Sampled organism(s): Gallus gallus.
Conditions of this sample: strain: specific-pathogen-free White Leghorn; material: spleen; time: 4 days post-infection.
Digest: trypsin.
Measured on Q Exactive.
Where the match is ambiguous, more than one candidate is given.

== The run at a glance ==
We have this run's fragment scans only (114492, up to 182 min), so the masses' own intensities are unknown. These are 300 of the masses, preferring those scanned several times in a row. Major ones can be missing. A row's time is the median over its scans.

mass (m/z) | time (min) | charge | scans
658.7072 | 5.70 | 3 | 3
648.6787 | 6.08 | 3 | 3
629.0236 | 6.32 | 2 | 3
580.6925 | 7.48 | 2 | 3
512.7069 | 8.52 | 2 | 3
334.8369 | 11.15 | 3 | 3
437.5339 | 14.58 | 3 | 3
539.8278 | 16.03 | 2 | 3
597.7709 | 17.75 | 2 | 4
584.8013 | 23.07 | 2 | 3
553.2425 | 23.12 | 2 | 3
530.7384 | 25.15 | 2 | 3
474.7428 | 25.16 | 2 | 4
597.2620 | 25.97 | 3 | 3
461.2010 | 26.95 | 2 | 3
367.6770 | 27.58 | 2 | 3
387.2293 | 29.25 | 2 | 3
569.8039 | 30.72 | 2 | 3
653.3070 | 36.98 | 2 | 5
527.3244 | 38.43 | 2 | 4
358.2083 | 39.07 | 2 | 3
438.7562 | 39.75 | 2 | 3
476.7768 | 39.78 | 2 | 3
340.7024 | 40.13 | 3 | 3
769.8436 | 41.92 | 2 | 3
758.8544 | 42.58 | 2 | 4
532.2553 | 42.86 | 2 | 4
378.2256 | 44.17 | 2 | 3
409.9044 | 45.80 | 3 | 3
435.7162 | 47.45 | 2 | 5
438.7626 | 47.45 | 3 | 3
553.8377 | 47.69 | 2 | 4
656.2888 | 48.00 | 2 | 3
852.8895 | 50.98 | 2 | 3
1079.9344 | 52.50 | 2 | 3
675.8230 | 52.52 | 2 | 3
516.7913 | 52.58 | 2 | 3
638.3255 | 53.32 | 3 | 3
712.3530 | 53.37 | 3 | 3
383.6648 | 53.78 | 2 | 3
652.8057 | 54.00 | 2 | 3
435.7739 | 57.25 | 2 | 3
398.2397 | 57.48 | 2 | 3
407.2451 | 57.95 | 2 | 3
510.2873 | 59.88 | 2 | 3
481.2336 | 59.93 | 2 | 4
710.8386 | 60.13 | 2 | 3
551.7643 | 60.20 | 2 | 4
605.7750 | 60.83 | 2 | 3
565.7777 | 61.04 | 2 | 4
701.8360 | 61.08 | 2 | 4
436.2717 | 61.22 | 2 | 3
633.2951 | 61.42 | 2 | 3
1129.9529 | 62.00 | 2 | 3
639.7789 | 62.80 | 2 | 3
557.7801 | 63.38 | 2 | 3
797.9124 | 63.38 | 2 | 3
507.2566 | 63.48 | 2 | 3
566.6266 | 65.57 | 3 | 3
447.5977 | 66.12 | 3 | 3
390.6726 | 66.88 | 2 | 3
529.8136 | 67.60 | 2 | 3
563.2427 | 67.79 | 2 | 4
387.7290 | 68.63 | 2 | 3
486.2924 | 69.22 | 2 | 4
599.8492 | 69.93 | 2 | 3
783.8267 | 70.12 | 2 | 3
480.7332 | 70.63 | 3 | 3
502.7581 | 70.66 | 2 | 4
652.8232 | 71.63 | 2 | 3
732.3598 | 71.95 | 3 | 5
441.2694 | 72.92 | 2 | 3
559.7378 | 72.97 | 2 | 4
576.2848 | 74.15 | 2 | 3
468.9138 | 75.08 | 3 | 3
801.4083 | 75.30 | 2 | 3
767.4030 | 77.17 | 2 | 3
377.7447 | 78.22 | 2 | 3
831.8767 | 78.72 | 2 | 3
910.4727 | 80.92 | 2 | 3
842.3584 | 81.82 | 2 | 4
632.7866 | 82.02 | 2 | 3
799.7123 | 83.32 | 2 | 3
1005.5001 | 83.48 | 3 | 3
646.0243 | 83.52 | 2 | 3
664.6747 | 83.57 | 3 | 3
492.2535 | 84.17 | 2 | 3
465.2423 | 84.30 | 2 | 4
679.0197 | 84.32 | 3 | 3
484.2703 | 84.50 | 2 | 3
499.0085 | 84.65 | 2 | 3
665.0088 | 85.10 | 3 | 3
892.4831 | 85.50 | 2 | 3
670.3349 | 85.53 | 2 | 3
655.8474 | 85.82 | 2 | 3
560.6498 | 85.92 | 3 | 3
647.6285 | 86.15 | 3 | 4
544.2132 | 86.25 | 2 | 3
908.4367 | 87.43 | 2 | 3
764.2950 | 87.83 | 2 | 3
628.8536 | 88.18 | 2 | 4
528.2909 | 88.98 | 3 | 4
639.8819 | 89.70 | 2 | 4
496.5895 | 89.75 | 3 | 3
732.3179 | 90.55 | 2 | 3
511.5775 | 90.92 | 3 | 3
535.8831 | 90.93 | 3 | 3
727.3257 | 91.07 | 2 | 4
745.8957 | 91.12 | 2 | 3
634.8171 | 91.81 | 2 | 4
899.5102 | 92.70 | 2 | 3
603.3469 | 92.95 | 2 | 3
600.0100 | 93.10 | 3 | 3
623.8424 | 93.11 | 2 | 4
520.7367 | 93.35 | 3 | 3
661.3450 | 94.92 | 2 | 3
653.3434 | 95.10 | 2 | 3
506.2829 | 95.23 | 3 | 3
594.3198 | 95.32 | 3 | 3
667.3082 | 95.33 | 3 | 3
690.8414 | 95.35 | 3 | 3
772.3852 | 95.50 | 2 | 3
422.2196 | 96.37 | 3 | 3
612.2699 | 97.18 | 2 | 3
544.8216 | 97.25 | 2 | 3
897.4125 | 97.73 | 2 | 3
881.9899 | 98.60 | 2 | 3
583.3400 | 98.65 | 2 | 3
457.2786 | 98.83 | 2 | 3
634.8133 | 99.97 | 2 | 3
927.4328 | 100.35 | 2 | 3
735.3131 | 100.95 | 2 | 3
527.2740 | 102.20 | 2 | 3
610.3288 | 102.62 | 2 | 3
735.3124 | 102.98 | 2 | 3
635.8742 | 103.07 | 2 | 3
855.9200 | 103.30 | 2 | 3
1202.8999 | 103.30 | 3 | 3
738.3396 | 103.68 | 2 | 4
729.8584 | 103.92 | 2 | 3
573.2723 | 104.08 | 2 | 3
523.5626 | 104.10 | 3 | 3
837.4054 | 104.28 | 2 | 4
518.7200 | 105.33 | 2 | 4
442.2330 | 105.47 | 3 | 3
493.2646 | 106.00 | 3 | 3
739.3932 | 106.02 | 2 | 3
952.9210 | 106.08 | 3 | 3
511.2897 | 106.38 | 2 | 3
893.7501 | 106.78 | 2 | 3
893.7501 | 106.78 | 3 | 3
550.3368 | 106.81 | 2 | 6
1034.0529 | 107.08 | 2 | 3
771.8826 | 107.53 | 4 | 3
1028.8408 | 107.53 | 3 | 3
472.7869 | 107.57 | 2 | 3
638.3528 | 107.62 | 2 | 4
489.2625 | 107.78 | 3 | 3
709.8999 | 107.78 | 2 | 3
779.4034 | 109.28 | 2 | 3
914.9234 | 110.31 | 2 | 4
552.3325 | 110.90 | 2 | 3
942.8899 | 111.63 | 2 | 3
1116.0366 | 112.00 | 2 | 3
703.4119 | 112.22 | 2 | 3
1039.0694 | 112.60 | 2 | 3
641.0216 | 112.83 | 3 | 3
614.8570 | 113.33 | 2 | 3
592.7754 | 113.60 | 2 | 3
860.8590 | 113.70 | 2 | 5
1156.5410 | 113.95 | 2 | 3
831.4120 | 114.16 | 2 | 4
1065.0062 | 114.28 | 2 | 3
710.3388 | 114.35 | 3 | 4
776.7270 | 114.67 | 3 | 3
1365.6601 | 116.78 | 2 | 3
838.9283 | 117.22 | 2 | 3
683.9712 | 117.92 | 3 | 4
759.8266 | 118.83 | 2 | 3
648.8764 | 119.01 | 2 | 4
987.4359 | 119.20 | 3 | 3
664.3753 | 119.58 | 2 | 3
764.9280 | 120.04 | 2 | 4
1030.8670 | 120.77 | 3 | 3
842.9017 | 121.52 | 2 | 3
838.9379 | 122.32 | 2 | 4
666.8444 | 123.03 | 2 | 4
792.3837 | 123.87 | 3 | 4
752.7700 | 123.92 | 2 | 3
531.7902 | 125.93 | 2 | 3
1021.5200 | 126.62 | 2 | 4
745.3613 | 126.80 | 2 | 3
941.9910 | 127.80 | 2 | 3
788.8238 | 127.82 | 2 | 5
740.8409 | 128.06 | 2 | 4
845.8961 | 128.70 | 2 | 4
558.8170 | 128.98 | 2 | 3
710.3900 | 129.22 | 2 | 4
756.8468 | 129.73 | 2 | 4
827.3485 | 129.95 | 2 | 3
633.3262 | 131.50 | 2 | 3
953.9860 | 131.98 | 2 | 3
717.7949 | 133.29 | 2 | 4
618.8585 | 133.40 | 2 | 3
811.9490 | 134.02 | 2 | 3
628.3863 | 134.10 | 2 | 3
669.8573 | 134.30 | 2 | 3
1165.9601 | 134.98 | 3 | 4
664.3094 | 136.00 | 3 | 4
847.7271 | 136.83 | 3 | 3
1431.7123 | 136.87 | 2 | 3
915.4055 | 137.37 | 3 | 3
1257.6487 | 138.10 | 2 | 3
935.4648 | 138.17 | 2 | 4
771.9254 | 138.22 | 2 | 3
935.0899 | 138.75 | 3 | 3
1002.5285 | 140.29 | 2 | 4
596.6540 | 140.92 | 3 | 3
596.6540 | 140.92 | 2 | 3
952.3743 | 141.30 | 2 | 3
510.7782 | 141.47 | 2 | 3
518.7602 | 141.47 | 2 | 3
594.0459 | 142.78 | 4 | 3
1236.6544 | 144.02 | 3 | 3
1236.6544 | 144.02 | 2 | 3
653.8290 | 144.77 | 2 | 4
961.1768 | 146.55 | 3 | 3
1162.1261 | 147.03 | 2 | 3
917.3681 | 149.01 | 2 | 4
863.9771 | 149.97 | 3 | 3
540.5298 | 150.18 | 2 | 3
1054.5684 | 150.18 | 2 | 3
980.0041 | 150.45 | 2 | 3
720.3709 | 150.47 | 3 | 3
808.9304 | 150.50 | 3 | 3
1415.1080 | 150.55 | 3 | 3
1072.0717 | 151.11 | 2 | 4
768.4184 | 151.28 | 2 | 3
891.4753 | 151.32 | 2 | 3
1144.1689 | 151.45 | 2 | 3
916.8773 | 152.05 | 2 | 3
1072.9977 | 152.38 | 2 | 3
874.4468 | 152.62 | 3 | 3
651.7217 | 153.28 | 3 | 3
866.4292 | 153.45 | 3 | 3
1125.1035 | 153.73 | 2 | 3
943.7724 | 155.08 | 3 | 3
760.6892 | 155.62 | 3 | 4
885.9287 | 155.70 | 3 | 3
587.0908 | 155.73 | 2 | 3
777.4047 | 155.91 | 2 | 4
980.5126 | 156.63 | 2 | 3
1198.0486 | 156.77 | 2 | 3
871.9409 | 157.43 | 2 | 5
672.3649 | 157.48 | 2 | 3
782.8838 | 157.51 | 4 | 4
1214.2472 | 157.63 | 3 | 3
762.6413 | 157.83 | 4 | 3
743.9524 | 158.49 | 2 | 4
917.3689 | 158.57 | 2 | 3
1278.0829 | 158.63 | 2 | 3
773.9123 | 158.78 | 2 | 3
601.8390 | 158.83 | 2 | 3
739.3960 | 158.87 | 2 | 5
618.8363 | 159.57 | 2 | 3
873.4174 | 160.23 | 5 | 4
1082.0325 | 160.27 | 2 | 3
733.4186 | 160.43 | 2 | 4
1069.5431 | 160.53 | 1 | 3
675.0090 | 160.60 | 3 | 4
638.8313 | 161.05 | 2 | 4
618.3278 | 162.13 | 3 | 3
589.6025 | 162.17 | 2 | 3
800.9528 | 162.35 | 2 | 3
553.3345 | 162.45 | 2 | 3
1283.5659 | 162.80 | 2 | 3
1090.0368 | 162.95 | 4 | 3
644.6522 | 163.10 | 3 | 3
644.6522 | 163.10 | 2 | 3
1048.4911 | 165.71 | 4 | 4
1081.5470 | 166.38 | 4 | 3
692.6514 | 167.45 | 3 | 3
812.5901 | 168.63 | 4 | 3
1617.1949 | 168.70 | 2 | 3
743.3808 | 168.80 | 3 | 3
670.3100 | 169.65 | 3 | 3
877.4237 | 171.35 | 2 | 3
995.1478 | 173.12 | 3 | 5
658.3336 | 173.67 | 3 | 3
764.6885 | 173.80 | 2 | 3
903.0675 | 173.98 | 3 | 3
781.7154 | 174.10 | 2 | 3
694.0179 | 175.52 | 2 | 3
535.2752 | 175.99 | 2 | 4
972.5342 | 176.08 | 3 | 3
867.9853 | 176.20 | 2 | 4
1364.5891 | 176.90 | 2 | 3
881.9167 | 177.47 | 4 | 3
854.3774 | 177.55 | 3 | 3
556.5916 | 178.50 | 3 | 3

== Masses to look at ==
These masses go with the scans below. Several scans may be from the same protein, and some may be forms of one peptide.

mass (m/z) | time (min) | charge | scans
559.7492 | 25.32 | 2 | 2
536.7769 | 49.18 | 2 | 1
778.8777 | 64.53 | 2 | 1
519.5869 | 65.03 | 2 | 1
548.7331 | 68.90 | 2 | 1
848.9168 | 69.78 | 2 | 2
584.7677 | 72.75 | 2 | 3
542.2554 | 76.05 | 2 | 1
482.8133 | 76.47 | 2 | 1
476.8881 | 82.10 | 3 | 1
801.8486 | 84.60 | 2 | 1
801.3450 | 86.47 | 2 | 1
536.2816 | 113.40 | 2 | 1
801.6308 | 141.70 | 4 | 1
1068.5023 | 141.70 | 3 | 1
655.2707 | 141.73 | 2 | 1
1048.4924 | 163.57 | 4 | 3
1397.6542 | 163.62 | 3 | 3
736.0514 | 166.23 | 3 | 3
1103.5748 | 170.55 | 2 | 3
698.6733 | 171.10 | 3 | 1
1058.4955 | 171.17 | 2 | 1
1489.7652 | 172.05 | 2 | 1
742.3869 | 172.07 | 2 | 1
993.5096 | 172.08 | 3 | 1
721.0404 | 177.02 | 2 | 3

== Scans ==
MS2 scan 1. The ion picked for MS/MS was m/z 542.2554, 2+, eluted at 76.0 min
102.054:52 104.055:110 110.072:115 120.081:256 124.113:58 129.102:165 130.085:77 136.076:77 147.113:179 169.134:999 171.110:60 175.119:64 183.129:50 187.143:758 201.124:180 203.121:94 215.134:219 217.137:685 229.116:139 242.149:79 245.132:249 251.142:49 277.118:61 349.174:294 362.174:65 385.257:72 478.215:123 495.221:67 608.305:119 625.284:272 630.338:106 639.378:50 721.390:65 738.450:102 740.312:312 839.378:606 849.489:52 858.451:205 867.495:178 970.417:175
Identified fragments: 102.054 immonium E; 104.055 immonium M; 120.081 immonium F; 129.102 y(1)-18; 130.085 y(1)-17; 147.113 y(1); 217.137 a(2); 245.132 b(2); 277.118 internal FE; 349.174 y(3); 362.174 internal VDF; 478.215 y(4); 625.284 y(5); 740.312 y(6); 839.378 y(7); 970.417 y(8)
Suggested sequence: LMVDFESDK
Reliability: 99%
Lower-ranked matches: n/a

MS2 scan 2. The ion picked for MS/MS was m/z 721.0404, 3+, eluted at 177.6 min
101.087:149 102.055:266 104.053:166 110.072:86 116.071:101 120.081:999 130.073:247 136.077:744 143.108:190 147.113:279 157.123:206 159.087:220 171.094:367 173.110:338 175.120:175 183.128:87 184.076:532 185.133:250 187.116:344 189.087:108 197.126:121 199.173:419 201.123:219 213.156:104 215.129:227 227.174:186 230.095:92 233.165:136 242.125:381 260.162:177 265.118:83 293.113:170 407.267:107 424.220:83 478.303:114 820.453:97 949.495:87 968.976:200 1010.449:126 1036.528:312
Identified fragments: 102.055 immonium E; 120.081 immonium F; 136.077 immonium Y; 147.113 y(1); 189.087 b(2); 407.267 y(3); 424.220 internal LFY; 478.303 y(4); 820.453 y(7); 949.495 y(8); 1036.528 y(9)
Suggested sequence: STAISLFYELSENDLAFIK
Reliability: 90%
Lower-ranked matches: n/a

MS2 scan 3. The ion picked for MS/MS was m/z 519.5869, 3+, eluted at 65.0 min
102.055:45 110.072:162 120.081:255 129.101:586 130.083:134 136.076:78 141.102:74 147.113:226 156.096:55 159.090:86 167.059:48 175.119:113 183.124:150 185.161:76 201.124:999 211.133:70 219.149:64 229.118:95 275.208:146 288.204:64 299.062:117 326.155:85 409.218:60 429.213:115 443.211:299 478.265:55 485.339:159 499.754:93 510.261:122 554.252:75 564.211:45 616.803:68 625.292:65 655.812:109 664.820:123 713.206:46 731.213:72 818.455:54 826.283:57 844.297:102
Identified fragments: 102.055 immonium E; 110.072 immonium H; 129.101 y(1)-18; 147.113 y(1); 201.124 a(2); 229.118 b(2); 275.208 y(2); 478.265 y(8)^2+; 485.339 y(4); 655.812 y(11)-18^2+; 664.820 y(11)^2+; 818.455 y(7)
Suggested sequence: DLEEDHAC[Methylthio]IPIKK
Reliability: 99%
Lower-ranked matches: n/a

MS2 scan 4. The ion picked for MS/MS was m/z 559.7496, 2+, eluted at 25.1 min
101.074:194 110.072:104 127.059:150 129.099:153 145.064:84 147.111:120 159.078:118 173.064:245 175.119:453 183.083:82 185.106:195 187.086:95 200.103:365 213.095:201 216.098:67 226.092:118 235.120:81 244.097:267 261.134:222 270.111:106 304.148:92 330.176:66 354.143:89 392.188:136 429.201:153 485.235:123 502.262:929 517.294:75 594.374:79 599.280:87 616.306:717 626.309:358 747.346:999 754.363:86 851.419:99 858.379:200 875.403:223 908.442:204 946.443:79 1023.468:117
Identified fragments: 175.119 y(1); 200.103 internal AQ; 216.098 a(3); 354.143 b(4)-18; 429.201 y(7)-18^2+; 485.235 y(4)-17; 502.262 y(4); 599.280 y(5)-17; 616.306 y(5); 747.346 y(6); 858.379 y(7)-17; 875.403 y(7); 946.443 y(8)
Suggested sequence: GDAQMNPTER
Reliability: 99%
Lower-ranked matches: n/a

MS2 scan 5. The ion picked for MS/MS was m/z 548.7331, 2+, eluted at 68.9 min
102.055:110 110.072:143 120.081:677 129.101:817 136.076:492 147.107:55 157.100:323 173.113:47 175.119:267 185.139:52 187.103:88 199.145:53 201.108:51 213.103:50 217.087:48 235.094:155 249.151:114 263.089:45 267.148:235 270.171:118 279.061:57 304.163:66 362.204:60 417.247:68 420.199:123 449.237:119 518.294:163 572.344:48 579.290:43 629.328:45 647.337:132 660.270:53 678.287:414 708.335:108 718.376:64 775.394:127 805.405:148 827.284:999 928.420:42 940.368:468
Identified fragments: 102.055 immonium E; 129.101 a(2); 175.119 y(1); 235.094 internal LC[Methylthio]-28; 263.089 internal LC[Methylthio]; 420.199 y(3); 660.270 y(5)-18; 678.287 y(5); 827.284 y(6); 940.368 y(7)
Suggested sequence: GVLC[Methylthio]EENMR
Reliability: 99%
Lower-ranked matches: n/a

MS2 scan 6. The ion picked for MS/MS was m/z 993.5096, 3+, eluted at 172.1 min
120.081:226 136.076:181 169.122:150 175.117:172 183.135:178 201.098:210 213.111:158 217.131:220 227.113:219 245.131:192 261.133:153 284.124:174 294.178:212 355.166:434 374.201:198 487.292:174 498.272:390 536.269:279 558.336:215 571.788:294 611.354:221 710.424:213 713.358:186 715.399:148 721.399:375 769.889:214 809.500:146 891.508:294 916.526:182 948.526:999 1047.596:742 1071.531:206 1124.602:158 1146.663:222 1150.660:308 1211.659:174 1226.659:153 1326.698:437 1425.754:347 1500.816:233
Identified fragments: 136.076 immonium Y; 175.117 y(1); 245.131 b(2); 487.292 internal PIYL; 558.336 y(5); 715.399 internal PIYLVE; 721.399 y(6); 891.508 y(8); 948.526 y(9); 1047.596 y(10); 1146.663 y(11); 1500.816 y(14)
Suggested sequence: LMEPIYLVEIQC[Methylthio]PEQVVGGIYGVLNR
Reliability: 90%
Lower-ranked matches: n/a

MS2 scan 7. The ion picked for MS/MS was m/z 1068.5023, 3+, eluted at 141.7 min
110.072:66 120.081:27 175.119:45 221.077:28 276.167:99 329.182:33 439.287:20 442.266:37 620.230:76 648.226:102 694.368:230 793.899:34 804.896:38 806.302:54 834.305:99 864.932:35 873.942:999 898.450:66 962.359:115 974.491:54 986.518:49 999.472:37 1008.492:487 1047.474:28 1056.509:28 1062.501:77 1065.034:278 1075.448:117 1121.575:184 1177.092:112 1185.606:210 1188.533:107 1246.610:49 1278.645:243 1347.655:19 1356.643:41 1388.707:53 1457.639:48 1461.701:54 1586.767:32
Identified fragments: 110.072 immonium H; 120.081 immonium F; 175.119 y(1); 221.077 a(2); 276.167 y(2); 329.182 y(6)-17^2+; 620.230 a(5); 648.226 b(5); 694.368 y(13)^2+; 834.305 b(6); 864.932 y(16)-18^2+; 873.942 y(16)^2+; 962.359 b(7); 986.518 y(9); 1008.492 y(19)^2+; 1062.501 parent-18^3+; 1065.034 y(20)^2+; 1075.448 b(8); 1121.575 y(21)^2+; 1177.092 y(22)-17^2+; 1185.606 y(22)^2+; 1188.533 b(9); 1278.645 y(23)^2+; 1457.639 b(12)
Suggested sequence: C[Methylthio]VFDHWQILPGDPFDSASRPSQVVAETR
Reliability: 90%
Lower-ranked matches: n/a

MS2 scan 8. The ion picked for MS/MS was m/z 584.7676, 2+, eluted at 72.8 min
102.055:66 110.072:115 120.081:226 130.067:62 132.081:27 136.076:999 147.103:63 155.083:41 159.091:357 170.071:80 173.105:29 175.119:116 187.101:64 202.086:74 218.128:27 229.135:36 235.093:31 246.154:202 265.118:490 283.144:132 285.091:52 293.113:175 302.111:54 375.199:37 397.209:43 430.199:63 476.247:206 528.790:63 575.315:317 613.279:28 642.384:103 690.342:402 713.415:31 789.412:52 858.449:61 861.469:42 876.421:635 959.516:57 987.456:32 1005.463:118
Identified fragments: 102.055 immonium E; 136.076 immonium Y; 159.091 immonium W; 175.119 y(1); 246.154 y(2); 265.118 a(2); 293.113 b(2); 302.111 internal WD; 375.199 y(3); 430.199 y(7)-17^2+; 476.247 y(4); 575.315 y(5); 690.342 y(6); 876.421 y(7); 987.456 y(8)-18; 1005.463 y(8)
Suggested sequence: YEWDVTEAR
Reliability: 99%
Lower-ranked matches: n/a

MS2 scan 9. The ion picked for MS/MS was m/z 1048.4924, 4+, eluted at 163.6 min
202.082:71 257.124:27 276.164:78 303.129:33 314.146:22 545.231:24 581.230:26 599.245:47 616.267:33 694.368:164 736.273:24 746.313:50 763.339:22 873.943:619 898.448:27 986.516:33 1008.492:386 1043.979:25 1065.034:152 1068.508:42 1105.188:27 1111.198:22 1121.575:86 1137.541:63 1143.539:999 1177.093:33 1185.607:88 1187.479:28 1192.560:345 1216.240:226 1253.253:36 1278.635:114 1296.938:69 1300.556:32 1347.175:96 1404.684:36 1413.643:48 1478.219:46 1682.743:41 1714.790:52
Against scan 7, the neutral mass is about 987.46 Da heavier. Recurring here: scan 7's y(9), y(13)^2+, y(16)^2+, y(19)^2+, y(20)^2+, y(21)^2+, y(22)^2+ and y(23)^2+.
Identified fragments: 202.082 b(2); 257.124 internal GQA; 276.164 y(2); 303.129 b(3); 314.146 internal GGQA; 545.231 b(6); 599.245 b(7)-17; 616.267 b(7); 694.368 y(13)^2+; 736.273 internal PQC[Methylthio]VFD; 746.313 b(8)-17; 763.339 b(8); 873.943 y(16)^2+; 898.448 y(24)^3+; 986.516 y(9); 1008.492 y(19)^2+; 1043.979 parent-18^4+; 1065.034 y(20)^2+; 1068.508 y(28)^3+; 1111.198 y(29)^3+; 1121.575 y(21)^2+; 1143.539 y(30)^3+; 1177.093 y(22)-17^2+; 1185.607 y(22)^2+; 1192.560 y(31)^3+; 1216.240 y(32)^3+; 1278.635 y(23)^2+; 1296.938 y(35)^3+; 1347.175 y(24)^2+; 1404.684 y(25)^2+; 1478.219 y(26)^2+; 1714.790 y(30)^2+
Suggested sequence: SNTGGQAFPQC[Methylthio]VFDHWQILPGDPFDSASRPSQVVAETR
Reliability: 99%
Lower-ranked matches: n/a

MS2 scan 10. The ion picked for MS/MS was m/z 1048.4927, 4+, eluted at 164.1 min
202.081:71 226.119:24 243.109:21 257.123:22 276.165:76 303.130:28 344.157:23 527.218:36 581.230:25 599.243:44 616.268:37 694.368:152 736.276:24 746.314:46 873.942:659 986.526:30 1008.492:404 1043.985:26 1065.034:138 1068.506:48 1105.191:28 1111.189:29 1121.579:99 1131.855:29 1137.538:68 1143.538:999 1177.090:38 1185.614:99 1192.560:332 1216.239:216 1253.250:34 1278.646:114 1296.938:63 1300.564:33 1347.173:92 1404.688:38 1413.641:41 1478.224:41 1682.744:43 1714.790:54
Same precursor as scan 9. Shared peaks include scan 9's y(25)^2+, y(26)^2+, y(28)^3+, y(29)^3+, y(30)^3+, y(31)^3+, y(32)^3+ and y(35)^3+.
Identified fragments: 202.081 b(2); 226.119 internal PQ; 243.109 internal GGQ; 257.123 internal GQA; 276.165 y(2); 303.130 b(3); 344.157 internal TGGQ; 527.218 b(6)-18; 599.243 b(7)-17; 616.268 b(7); 694.368 y(13)^2+; 736.276 internal PQC[Methylthio]VFD; 746.314 b(8)-17; 873.942 y(16)^2+; 986.526 y(9); 1008.492 y(19)^2+; 1043.985 parent-18^4+; 1065.034 y(20)^2+; 1068.506 y(28)^3+; 1111.189 y(29)^3+; 1121.579 y(21)^2+; 1143.538 y(30)^3+; 1177.090 y(22)-17^2+; 1185.614 y(22)^2+; 1192.560 y(31)^3+; 1216.239 y(32)^3+; 1278.646 y(23)^2+; 1296.938 y(35)^3+; 1347.173 y(24)^2+; 1404.688 y(25)^2+; 1478.224 y(26)^2+
Suggested sequence: SNTGGQAFPQC[Methylthio]VFDHWQILPGDPFDSASRPSQVVAETR
Reliability: 99%
Lower-ranked matches: n/a

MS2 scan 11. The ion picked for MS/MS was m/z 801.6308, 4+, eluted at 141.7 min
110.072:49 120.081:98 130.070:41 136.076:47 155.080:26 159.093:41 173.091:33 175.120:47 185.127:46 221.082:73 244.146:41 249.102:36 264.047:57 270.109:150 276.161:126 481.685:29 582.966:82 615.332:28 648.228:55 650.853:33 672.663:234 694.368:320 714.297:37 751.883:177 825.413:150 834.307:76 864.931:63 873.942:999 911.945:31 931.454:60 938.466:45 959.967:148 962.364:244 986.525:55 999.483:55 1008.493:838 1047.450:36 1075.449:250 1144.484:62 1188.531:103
Same neutral mass as scan 7, in a different charge state and at about the same time. Recurring here: that scan's b(7), b(8), b(9), y(1), y(9), y(13)^2+, y(16)^2+ and y(19)^2+.
Identified fragments: 110.072 immonium H; 120.081 immonium F; 155.080 internal PG; 159.093 immonium W; 175.120 y(1); 270.109 internal PGD; 481.685 b(7)^2+; 582.966 y(16)^3+; 615.332 y(11)^2+; 648.228 b(5); 650.853 y(12)^2+; 672.663 y(19)^3+; 694.368 y(13)^2+; 751.883 y(14)^2+; 825.413 y(15)^2+; 834.307 b(6); 864.931 y(16)-18^2+; 873.942 y(16)^2+; 931.454 y(17)^2+; 959.967 y(18)^2+; 962.364 b(7); 986.525 y(9); 999.483 y(19)-18^2+; 1008.493 y(19)^2+; 1047.450 a(8); 1075.449 b(8); 1188.531 b(9)
Suggested sequence: C[Methylthio]VFDHWQILPGDPFDSASRPSQVVAETR
Reliability: 99%
Lower-ranked matches: n/a

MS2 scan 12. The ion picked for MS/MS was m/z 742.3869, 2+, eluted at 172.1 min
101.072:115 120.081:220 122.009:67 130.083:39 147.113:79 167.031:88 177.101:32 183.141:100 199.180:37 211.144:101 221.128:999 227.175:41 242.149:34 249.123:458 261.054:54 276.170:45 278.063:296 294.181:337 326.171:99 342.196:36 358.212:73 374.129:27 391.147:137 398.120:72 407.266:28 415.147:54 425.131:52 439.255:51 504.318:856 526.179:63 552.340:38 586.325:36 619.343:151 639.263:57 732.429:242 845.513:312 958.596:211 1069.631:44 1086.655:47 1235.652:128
Identified fragments: 101.072 immonium Q; 120.081 immonium F; 147.113 y(1); 199.180 internal LI-28; 211.144 internal PI; 221.128 a(2); 227.175 internal LI; 242.149 internal QL; 249.123 b(2); 276.170 y(2)-18; 278.063 internal C[Methylthio]Q; 294.181 y(2); 326.171 internal LDP; 358.212 internal PIF; 391.147 internal C[Methylthio]QL; 398.120 b(3); 407.266 y(3); 425.131 internal FC[Methylthio]Q; 439.255 internal ILDP; 504.318 y(4); 526.179 b(4); 619.343 y(5); 639.263 b(5); 732.429 y(6); 845.513 y(7); 958.596 y(8); 1069.631 y(9)-17; 1086.655 y(9); 1235.652 y(10)
Suggested sequence: TFC[Methylthio]QLILDPIFK
Reliability: 99%
Lower-ranked matches: n/a

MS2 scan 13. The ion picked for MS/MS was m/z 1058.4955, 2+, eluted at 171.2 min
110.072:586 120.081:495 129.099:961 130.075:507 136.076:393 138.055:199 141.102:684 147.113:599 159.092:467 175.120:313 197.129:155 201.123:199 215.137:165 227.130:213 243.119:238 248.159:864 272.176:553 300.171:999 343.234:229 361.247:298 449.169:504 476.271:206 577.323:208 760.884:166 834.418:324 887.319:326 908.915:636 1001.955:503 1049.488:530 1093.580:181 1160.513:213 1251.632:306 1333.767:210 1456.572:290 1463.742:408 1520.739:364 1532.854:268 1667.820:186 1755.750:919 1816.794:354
Identified fragments: 120.081 immonium F; 147.113 y(1); 159.092 immonium W; 197.129 internal LT-18; 215.137 internal LT; 248.159 y(2); 272.176 a(2); 300.171 b(2); 343.234 y(3)-18; 361.247 y(3); 449.169 b(3); 476.271 y(4); 577.323 y(5); 760.884 y(15)^2+; 834.418 y(16)^2+; 887.319 b(7); 908.915 y(17)^2+; 1001.955 y(18)^2+; 1049.488 parent-18^2+; 1463.742 y(14); 1667.820 y(16); 1755.750 b(16)
Suggested sequence: IWC[Methylthio]FGPDGTGPNILTDITK with a sodium ion in place of a proton (+21.982 Da); the site is not settled
Reliability: 90%
Lower-ranked matches: n/a

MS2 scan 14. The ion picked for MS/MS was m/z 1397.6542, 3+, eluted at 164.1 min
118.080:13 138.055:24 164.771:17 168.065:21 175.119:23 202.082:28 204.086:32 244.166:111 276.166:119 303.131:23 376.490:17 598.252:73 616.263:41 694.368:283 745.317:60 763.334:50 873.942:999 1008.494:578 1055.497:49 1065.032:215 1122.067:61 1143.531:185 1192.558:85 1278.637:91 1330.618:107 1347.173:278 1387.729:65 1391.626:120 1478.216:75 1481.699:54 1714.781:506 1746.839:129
The same neutral mass as scan 9, in a different charge state. The peaks in common include scan 9's y(2), y(13)^2+, y(16)^2+, y(19)^2+, y(20)^2+, y(23)^2+, y(24)^2+ and y(26)^2+.
Identified fragments: 175.119 y(1); 202.082 b(2); 276.166 y(2); 303.131 b(3); 598.252 b(7)-18; 616.263 b(7); 694.368 y(13)^2+; 745.317 b(8)-18; 763.334 b(8); 873.942 y(16)^2+; 1008.494 y(19)^2+; 1065.032 y(20)^2+; 1278.637 y(23)^2+; 1330.618 y(36)^3+; 1347.173 y(24)^2+; 1387.729 y(13); 1478.216 y(26)^2+
Suggested sequence: SNTGGQAFPQC[Methylthio]VFDHWQILPGDPFDSASRPSQVVAETR
Reliability: 90%
Lower-ranked matches: n/a

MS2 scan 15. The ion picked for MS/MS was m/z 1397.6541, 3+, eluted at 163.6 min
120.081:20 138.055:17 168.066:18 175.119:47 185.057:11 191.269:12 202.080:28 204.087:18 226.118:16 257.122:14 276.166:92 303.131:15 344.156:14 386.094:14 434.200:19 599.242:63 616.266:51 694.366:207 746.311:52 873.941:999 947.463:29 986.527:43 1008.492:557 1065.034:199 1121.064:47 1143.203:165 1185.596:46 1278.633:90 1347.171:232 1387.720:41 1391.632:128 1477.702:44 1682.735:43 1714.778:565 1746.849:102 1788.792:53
Same neutral mass as scan 9, at another charge and at about the same time. The peaks in common include that scan's y(9), y(13)^2+, y(16)^2+, y(19)^2+, y(20)^2+, y(22)^2+, y(23)^2+ and y(24)^2+.
Identified fragments: 120.081 immonium F; 175.119 y(1); 185.057 b(2)-17; 202.080 b(2); 226.118 internal PQ; 257.122 internal GQA; 276.166 y(2); 303.131 b(3); 344.156 internal TGGQ; 599.242 b(7)-17; 616.266 b(7); 694.366 y(13)^2+; 746.311 b(8)-17; 873.941 y(16)^2+; 986.527 y(9); 1008.492 y(19)^2+; 1065.034 y(20)^2+; 1185.596 y(22)^2+; 1278.633 y(23)^2+; 1347.171 y(24)^2+; 1387.720 y(13); 1391.632 parent-18^3+; 1746.849 y(16)
Suggested sequence: SNTGGQAFPQC[Methylthio]VFDHWQILPGDPFDSASRPSQVVAETR
Reliability: 90%
Lower-ranked matches: n/a

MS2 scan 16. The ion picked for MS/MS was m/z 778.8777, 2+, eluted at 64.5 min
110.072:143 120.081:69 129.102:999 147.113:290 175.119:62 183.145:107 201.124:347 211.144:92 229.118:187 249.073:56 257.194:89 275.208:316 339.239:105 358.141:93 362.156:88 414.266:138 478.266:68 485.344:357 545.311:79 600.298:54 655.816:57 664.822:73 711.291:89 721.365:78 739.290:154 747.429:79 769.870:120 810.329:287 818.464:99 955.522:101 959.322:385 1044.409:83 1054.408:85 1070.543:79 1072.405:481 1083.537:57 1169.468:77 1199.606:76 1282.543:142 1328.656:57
Same neutral mass as scan 3, in a different charge state. The peaks in common include scan 3's b(2), y(1), y(2), y(4), y(7), y(8)^2+ and y(11)^2+.
Identified fragments: 110.072 immonium H; 129.102 y(1)-18; 147.113 y(1); 201.124 a(2); 211.144 internal IP; 229.118 b(2); 275.208 y(2); 339.239 internal PIK; 478.266 y(8)^2+; 485.344 y(4); 600.298 y(10)^2+; 655.816 y(11)-18^2+; 664.822 y(11)^2+; 711.291 a(6); 721.365 y(12)^2+; 739.290 b(6); 747.429 y(6); 769.870 parent-18^2+; 810.329 b(7); 818.464 y(7); 955.522 y(8); 959.322 b(8); 1044.409 a(9); 1054.408 b(9)-18; 1070.543 y(9); 1072.405 b(9); 1169.468 b(10); 1199.606 y(10); 1282.543 b(11)
Suggested sequence: DLEEDHAC[Methylthio]IPIKK
Reliability: 99%
Lower-ranked matches: n/a

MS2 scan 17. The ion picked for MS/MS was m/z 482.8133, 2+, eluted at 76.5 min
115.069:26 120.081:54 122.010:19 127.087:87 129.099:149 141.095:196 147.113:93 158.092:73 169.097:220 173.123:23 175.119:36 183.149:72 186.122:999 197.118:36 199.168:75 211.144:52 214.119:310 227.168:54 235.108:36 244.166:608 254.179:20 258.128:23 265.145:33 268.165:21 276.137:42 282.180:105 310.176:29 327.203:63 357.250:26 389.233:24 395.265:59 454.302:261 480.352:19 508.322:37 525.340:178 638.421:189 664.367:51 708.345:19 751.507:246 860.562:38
Identified fragments: 147.113 y(1); 169.097 internal AP; 183.149 internal PL-28; 186.122 a(2); 211.144 internal PL; 214.119 b(2); 244.166 y(2); 282.180 internal IAP; 310.176 b(3)-17; 327.203 b(3); 357.250 y(3); 395.265 internal IIAP; 454.302 y(4); 525.340 y(5); 638.421 y(6); 751.507 y(7)
Suggested sequence: NVIIAPLPK
Reliability: 99%
Lower-ranked matches: n/a

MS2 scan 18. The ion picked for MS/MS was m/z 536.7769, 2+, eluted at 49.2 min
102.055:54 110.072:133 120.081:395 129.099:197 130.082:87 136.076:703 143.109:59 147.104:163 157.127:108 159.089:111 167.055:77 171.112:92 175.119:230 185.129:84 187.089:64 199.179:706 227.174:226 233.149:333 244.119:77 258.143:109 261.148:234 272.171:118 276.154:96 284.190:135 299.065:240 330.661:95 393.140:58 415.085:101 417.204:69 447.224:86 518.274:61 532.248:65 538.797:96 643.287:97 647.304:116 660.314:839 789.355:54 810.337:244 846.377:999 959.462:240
Identified fragments: 102.055 immonium E; 171.112 internal LG; 175.119 y(1); 199.179 a(2); 227.174 b(2); 330.661 y(5)^2+; 643.287 y(5)-17; 660.314 y(5); 789.355 y(6); 846.377 y(7); 959.462 y(8)
Suggested sequence: ILGEPMQER
Reliability: 99%
Lower-ranked matches: n/a

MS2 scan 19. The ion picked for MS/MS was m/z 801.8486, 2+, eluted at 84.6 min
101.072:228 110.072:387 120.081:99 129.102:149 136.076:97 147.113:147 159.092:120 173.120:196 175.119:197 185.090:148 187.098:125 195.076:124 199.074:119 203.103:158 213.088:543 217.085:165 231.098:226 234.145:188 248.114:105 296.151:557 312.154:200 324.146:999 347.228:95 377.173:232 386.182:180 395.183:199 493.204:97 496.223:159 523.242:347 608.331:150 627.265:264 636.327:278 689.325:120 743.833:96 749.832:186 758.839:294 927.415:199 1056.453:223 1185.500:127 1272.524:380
Identified fragments: 129.102 y(1)-18; 147.113 y(1); 203.103 a(2); 213.088 b(2)-18; 231.098 b(2); 234.145 y(2); 312.154 b(3)-18; 347.228 y(3); 496.223 y(4); 627.265 y(5); 927.415 y(8); 1056.453 y(9); 1185.500 y(10); 1272.524 y(11)
Suggested sequence: ETVSEESNVMC[Methylthio]LSK isolated at M+1
Reliability: 99%
Lower-ranked matches: n/a

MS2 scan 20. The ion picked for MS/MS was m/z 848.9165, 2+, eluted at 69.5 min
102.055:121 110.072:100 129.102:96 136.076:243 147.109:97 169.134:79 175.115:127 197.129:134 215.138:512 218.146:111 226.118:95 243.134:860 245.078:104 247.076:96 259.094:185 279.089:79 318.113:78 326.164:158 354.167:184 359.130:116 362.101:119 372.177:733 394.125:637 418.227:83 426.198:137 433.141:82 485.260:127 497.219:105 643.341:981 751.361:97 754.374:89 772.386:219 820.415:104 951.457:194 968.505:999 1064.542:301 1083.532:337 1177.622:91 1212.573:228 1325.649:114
Identified fragments: 102.055 immonium E; 129.102 y(1)-18; 169.134 internal PV-28; 197.129 internal PV; 215.138 a(2); 226.118 internal PQ; 243.134 b(2); 245.078 internal ED; 259.094 internal EE; 354.167 b(3)-18; 372.177 b(3); 418.227 y(4); 426.198 internal EPQA; 485.260 b(4); 643.341 y(6); 754.374 y(7)-18; 772.386 y(7); 968.505 y(9); 1083.532 y(10); 1212.573 y(11); 1325.649 y(12)
Suggested sequence: IEELEDPVEPQAEAK
Reliability: 99%
Lower-ranked matches: n/a

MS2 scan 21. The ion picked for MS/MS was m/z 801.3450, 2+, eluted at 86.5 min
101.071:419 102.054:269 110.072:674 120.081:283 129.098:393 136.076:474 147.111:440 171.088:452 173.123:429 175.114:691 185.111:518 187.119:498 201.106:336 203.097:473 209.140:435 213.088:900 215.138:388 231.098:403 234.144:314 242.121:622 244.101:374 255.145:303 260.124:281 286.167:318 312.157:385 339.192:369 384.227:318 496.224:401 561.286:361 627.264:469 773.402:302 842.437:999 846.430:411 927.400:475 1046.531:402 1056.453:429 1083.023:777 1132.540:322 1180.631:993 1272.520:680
Identified fragments: 102.054 a(1); 147.111 y(1); 213.088 b(2)-18; 231.098 b(2); 234.144 y(2); 312.157 b(3)-18; 496.224 y(4); 627.264 y(5); 927.400 y(8); 1056.453 y(9); 1272.520 y(11)
Suggested sequence: ETVSEESNVMC[Methylthio]LSK
Reliability: 99%
Lower-ranked matches: n/a

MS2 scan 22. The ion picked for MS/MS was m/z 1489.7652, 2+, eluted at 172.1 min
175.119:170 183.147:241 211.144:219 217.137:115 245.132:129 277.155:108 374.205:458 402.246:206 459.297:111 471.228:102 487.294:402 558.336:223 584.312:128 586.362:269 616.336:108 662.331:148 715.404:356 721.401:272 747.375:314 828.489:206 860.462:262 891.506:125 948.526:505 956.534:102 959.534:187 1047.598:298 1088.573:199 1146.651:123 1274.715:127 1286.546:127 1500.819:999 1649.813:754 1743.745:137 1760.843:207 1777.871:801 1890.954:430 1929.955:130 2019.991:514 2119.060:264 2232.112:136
Same neutral mass as scan 6, at another charge and at about the same time. The peaks in common include that scan's y(1), y(5), y(6), y(8), y(9), y(10), y(11) and y(14).
Identified fragments: 175.119 y(1); 211.144 internal PI; 217.137 a(2); 245.132 b(2); 277.155 internal IY; 374.205 internal PIY; 402.246 y(3); 471.228 b(4); 487.294 internal PIYL; 558.336 y(5); 584.312 b(5); 586.362 internal PIYLV; 715.404 internal PIYLVE; 721.401 y(6); 747.375 b(6); 860.462 b(7); 891.506 y(8); 948.526 y(9); 959.534 b(8); 1047.598 y(10); 1088.573 b(9); 1146.651 y(11); 1274.715 y(12); 1500.819 y(14); 1649.813 y(15); 1760.843 y(16)-17; 1777.871 y(16); 1890.954 y(17); 2019.991 y(18); 2119.060 y(19)
Suggested sequence: LMEPIYLVEIQC[Methylthio]PEQVVGGIYGVLNR
Reliability: 99%
Lower-ranked matches: n/a

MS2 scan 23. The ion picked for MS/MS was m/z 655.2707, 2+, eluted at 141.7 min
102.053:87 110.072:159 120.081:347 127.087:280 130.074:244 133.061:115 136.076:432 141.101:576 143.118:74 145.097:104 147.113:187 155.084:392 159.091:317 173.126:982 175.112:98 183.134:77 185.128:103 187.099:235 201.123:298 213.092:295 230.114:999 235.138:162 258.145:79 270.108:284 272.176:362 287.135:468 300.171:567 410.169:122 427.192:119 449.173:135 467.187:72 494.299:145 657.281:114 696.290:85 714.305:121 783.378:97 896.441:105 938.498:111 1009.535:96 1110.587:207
Against scan 13, this peptide measures about 806.45 Da lighter. Shared peaks include scan 13's b(2) and b(3). Moved by the same mass: scan 13's y(14) to 657.281 (y(7) here).
Identified fragments: 120.081 immonium F; 133.061 y(1); 159.091 immonium W; 230.114 y(2); 270.108 y(3)-17; 272.176 a(2); 287.135 y(3); 300.171 b(2); 427.192 y(5)-18; 449.173 b(3); 657.281 y(7); 696.290 y(8)-18; 714.305 y(8)
Suggested sequence: IWC[Methylthio]FGPDGTGPN
Reliability: 99%
Lower-ranked matches: n/a

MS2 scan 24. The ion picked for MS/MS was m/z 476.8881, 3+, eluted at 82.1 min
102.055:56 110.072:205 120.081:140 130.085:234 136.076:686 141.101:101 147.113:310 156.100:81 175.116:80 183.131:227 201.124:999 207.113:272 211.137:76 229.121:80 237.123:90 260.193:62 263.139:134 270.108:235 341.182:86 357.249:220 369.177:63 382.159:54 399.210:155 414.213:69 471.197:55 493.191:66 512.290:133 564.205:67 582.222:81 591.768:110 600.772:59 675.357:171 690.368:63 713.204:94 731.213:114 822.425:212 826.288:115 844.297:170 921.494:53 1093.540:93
Against scan 3, this peptide measures about 128.10 Da lighter. Shared peaks include scan 3's b(2) and y(1). Moved by the same mass, divided by the ion's charge: scan 3's y(4) to 357.249 (y(3) here), y(7) to 690.368 (y(6) here), y(8)^2+ to 414.213 (y(7)^2+ here), y(11)^2+ to 600.772 (y(10)^2+ here).
Identified fragments: 102.055 immonium E; 110.072 immonium H; 130.085 y(1)-17; 147.113 y(1); 201.124 a(2); 229.121 b(2); 260.193 y(2); 357.249 y(3); 414.213 y(7)^2+; 591.768 y(10)-18^2+; 600.772 y(10)^2+; 690.368 y(6)
Suggested sequence: DLEEDHAC[Methylthio]IPIK
Reliability: 99%
Lower-ranked matches: n/a

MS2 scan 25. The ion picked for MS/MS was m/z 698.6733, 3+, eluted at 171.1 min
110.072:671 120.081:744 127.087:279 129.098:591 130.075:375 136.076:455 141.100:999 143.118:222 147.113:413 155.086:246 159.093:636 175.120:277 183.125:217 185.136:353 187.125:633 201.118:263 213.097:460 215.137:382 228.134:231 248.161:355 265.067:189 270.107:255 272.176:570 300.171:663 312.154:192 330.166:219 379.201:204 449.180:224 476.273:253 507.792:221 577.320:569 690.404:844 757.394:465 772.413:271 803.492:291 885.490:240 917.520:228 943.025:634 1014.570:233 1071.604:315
Compared with scan 13, this peptide measures about 21.98 Da lighter. The peaks in common include scan 13's b(2), y(1), y(2), y(4) and y(5).
Identified fragments: 120.081 immonium F; 147.113 y(1); 159.093 immonium W; 248.161 y(2); 270.107 internal GPD; 272.176 a(2); 300.171 b(2); 312.154 internal LTD-18; 330.166 internal LTD; 476.273 y(4); 507.792 y(9)^2+; 577.320 y(5); 690.404 y(6); 803.492 y(7); 1071.604 y(10)
Suggested sequence: IWC[Methylthio]FGPDGTGPNILTDITK
Reliability: 99%
Lower-ranked matches: n/a

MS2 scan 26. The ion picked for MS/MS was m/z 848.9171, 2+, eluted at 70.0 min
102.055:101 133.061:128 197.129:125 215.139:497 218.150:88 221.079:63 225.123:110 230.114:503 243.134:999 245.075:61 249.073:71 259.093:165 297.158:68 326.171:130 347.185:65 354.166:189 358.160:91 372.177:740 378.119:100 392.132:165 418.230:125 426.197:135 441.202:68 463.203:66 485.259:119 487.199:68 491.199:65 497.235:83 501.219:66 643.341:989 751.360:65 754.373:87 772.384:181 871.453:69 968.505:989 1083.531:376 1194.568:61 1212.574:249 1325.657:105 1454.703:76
Same precursor as scan 20. Recurring here: scan 20's b(4), y(4), y(6), y(7), y(9), y(10), y(11) and y(12).
Identified fragments: 102.055 immonium E; 197.129 internal PV; 215.139 a(2); 218.150 y(2); 225.123 b(2)-18; 243.134 b(2); 245.075 internal ED; 259.093 internal EE; 297.158 internal PQA; 326.171 internal PVE; 354.166 b(3)-18; 358.160 internal LED; 372.177 b(3); 418.230 y(4); 426.197 internal EPQA; 485.259 b(4); 497.235 internal PQAEA; 501.219 internal EELE; 643.341 y(6); 754.373 y(7)-18; 772.384 y(7); 871.453 y(8); 968.505 y(9); 1083.531 y(10); 1194.568 y(11)-18; 1212.574 y(11); 1325.657 y(12); 1454.703 y(13)
Suggested sequence: IEELEDPVEPQAEAK
Reliability: 99%
Lower-ranked matches: n/a

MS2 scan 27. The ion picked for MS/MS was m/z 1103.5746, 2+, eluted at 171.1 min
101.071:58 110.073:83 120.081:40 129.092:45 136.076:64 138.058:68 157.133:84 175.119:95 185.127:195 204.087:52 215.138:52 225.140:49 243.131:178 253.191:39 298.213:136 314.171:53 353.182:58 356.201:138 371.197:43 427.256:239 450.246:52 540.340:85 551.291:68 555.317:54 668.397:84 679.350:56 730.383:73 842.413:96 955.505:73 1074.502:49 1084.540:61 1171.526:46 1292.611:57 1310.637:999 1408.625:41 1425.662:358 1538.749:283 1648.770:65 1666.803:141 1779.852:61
Identified fragments: 101.071 immonium Q; 120.081 immonium F; 136.076 immonium Y; 157.133 a(2); 175.119 y(1); 185.127 b(2); 215.138 internal LE-28; 243.131 internal LE; 298.213 b(3); 427.256 b(4); 450.246 y(3); 540.340 b(5); 551.291 y(4); 668.397 b(6); 679.350 y(5); 842.413 y(6); 955.505 y(7); 1084.540 y(8); 1310.637 y(10); 1408.625 y(11)-17; 1425.662 y(11); 1538.749 y(12); 1666.803 y(13)
Suggested sequence: ALLELQLDPEELYQTFQR
Reliability: 99%
Lower-ranked matches: n/a

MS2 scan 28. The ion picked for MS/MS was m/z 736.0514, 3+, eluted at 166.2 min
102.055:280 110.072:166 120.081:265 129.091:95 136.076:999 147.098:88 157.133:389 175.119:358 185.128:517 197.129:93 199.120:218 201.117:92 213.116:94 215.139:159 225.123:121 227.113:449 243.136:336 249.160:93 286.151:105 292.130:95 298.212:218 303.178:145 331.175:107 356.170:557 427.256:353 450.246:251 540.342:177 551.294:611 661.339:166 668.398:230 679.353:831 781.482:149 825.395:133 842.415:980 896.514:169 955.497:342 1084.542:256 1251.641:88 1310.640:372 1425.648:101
The same neutral mass as scan 27, in a different charge state, but 5 min earlier. Recurring here: that scan's y(1), y(3), y(4), y(5), y(6), y(7), y(8) and y(10).
Identified fragments: 102.055 immonium E; 120.081 immonium F; 136.076 immonium Y; 157.133 a(2); 175.119 y(1); 185.128 b(2); 215.139 internal LE-28; 225.123 internal LE-18; 243.136 internal LE; 286.151 y(2)-17; 292.130 internal YQ; 298.212 b(3); 303.178 y(2); 331.175 y(5)-18^2+; 427.256 b(4); 450.246 y(3); 540.342 b(5); 551.294 y(4); 661.339 y(5)-18; 668.398 b(6); 679.353 y(5); 781.482 b(7); 825.395 y(6)-17; 842.415 y(6); 896.514 b(8); 955.497 y(7); 1084.542 y(8); 1251.641 b(11); 1310.640 y(10)
Suggested sequence: ALLELQLDPEELYQTFQR
Reliability: 99%
Lower-ranked matches: n/a

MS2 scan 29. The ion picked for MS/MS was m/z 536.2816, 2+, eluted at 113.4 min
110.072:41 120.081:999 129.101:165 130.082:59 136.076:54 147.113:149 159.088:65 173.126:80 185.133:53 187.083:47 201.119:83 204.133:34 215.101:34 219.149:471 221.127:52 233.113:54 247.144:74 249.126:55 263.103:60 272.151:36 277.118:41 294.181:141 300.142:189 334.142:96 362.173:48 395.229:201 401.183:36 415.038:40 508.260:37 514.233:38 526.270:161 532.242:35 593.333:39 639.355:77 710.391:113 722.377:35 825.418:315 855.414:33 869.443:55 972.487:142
Identified fragments: 120.081 immonium F; 129.101 y(1)-18; 147.113 y(1); 219.149 a(2); 247.144 b(2); 263.103 internal FD; 294.181 y(2); 334.142 internal FDA; 362.173 b(3); 395.229 y(3); 508.260 y(4)-18; 526.270 y(4); 639.355 y(5); 710.391 y(6); 825.418 y(7); 972.487 y(8)
Suggested sequence: VFDAIMTFK
Reliability: 99%
Lower-ranked matches: n/a

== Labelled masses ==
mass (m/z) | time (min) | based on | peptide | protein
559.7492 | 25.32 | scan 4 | GDAQMNPTER | EEF2
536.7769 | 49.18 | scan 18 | ILGEPMQER | TGM2
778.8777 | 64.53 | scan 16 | DLEEDHAC[Methylthio]IPIKK | EEF2
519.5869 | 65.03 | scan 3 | DLEEDHAC[Methylthio]IPIKK | EEF2
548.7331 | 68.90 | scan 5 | GVLC[Methylthio]EENMR | EEF2
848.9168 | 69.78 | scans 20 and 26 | IEELEDPVEPQAEAK | TGM2
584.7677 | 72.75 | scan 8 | YEWDVTEAR | EEF2
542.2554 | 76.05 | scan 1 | LMVDFESDK | TGM2
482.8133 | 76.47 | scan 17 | NVIIAPLPK | TGM2
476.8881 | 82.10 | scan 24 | DLEEDHAC[Methylthio]IPIK | EEF2
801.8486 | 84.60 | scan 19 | ETVSEESNVMC[Methylthio]LSK isolated at M+1 | EEF2
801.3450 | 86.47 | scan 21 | ETVSEESNVMC[Methylthio]LSK | EEF2
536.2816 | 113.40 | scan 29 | VFDAIMTFK | EEF2
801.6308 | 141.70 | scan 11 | C[Methylthio]VFDHWQILPGDPFDSASRPSQVVAETR | EEF2
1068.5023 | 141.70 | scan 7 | C[Methylthio]VFDHWQILPGDPFDSASRPSQVVAETR | EEF2
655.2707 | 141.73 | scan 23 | IWC[Methylthio]FGPDGTGPN | EEF2
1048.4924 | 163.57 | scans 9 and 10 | SNTGGQAFPQC[Methylthio]VFDHWQILPGDPFDSASRPSQVVAETR | EEF2
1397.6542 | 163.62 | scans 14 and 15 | SNTGGQAFPQC[Methylthio]VFDHWQILPGDPFDSASRPSQVVAETR | EEF2
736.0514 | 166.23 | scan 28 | ALLELQLDPEELYQTFQR | EEF2
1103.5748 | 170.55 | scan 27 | ALLELQLDPEELYQTFQR | EEF2
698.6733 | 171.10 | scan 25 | IWC[Methylthio]FGPDGTGPNILTDITK | EEF2
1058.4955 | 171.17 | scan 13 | IWC[Methylthio]FGPDGTGPNILTDITK plus a sodium ion in place of a proton (+21.982 Da), site not determined | EEF2
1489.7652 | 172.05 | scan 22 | LMEPIYLVEIQC[Methylthio]PEQVVGGIYGVLNR | EEF2
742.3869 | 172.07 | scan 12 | TFC[Methylthio]QLILDPIFK | EEF2
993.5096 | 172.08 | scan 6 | LMEPIYLVEIQC[Methylthio]PEQVVGGIYGVLNR | EEF2
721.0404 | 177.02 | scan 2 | STAISLFYELSENDLAFIK | EEF2

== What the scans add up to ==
- Scans 1, 17, 18, 20 and 26: 4 peptides of Protein-glutamine gamma-glutamyltransferase 2 (TGM2, Q01841). These scans cover residues 593-601, 635-649, 664-672 and 681-689 of its 689 residues.
- Scans 2, 3, 4, 5, 6, 7, 8, 9, 10, 11, 12, 13, 14, 15, 16, 19, 21, 22, 23, 24, 25, 27, 28 and 29: 15 peptides of Elongation factor 2 (EEF2, Q90705). These scans cover residues 72-90, 163-180, 240-249, 288-308, 560-572, 581-594, 639-647, 649-667, 690-698, 740-765 and 802-839 of its 858 residues.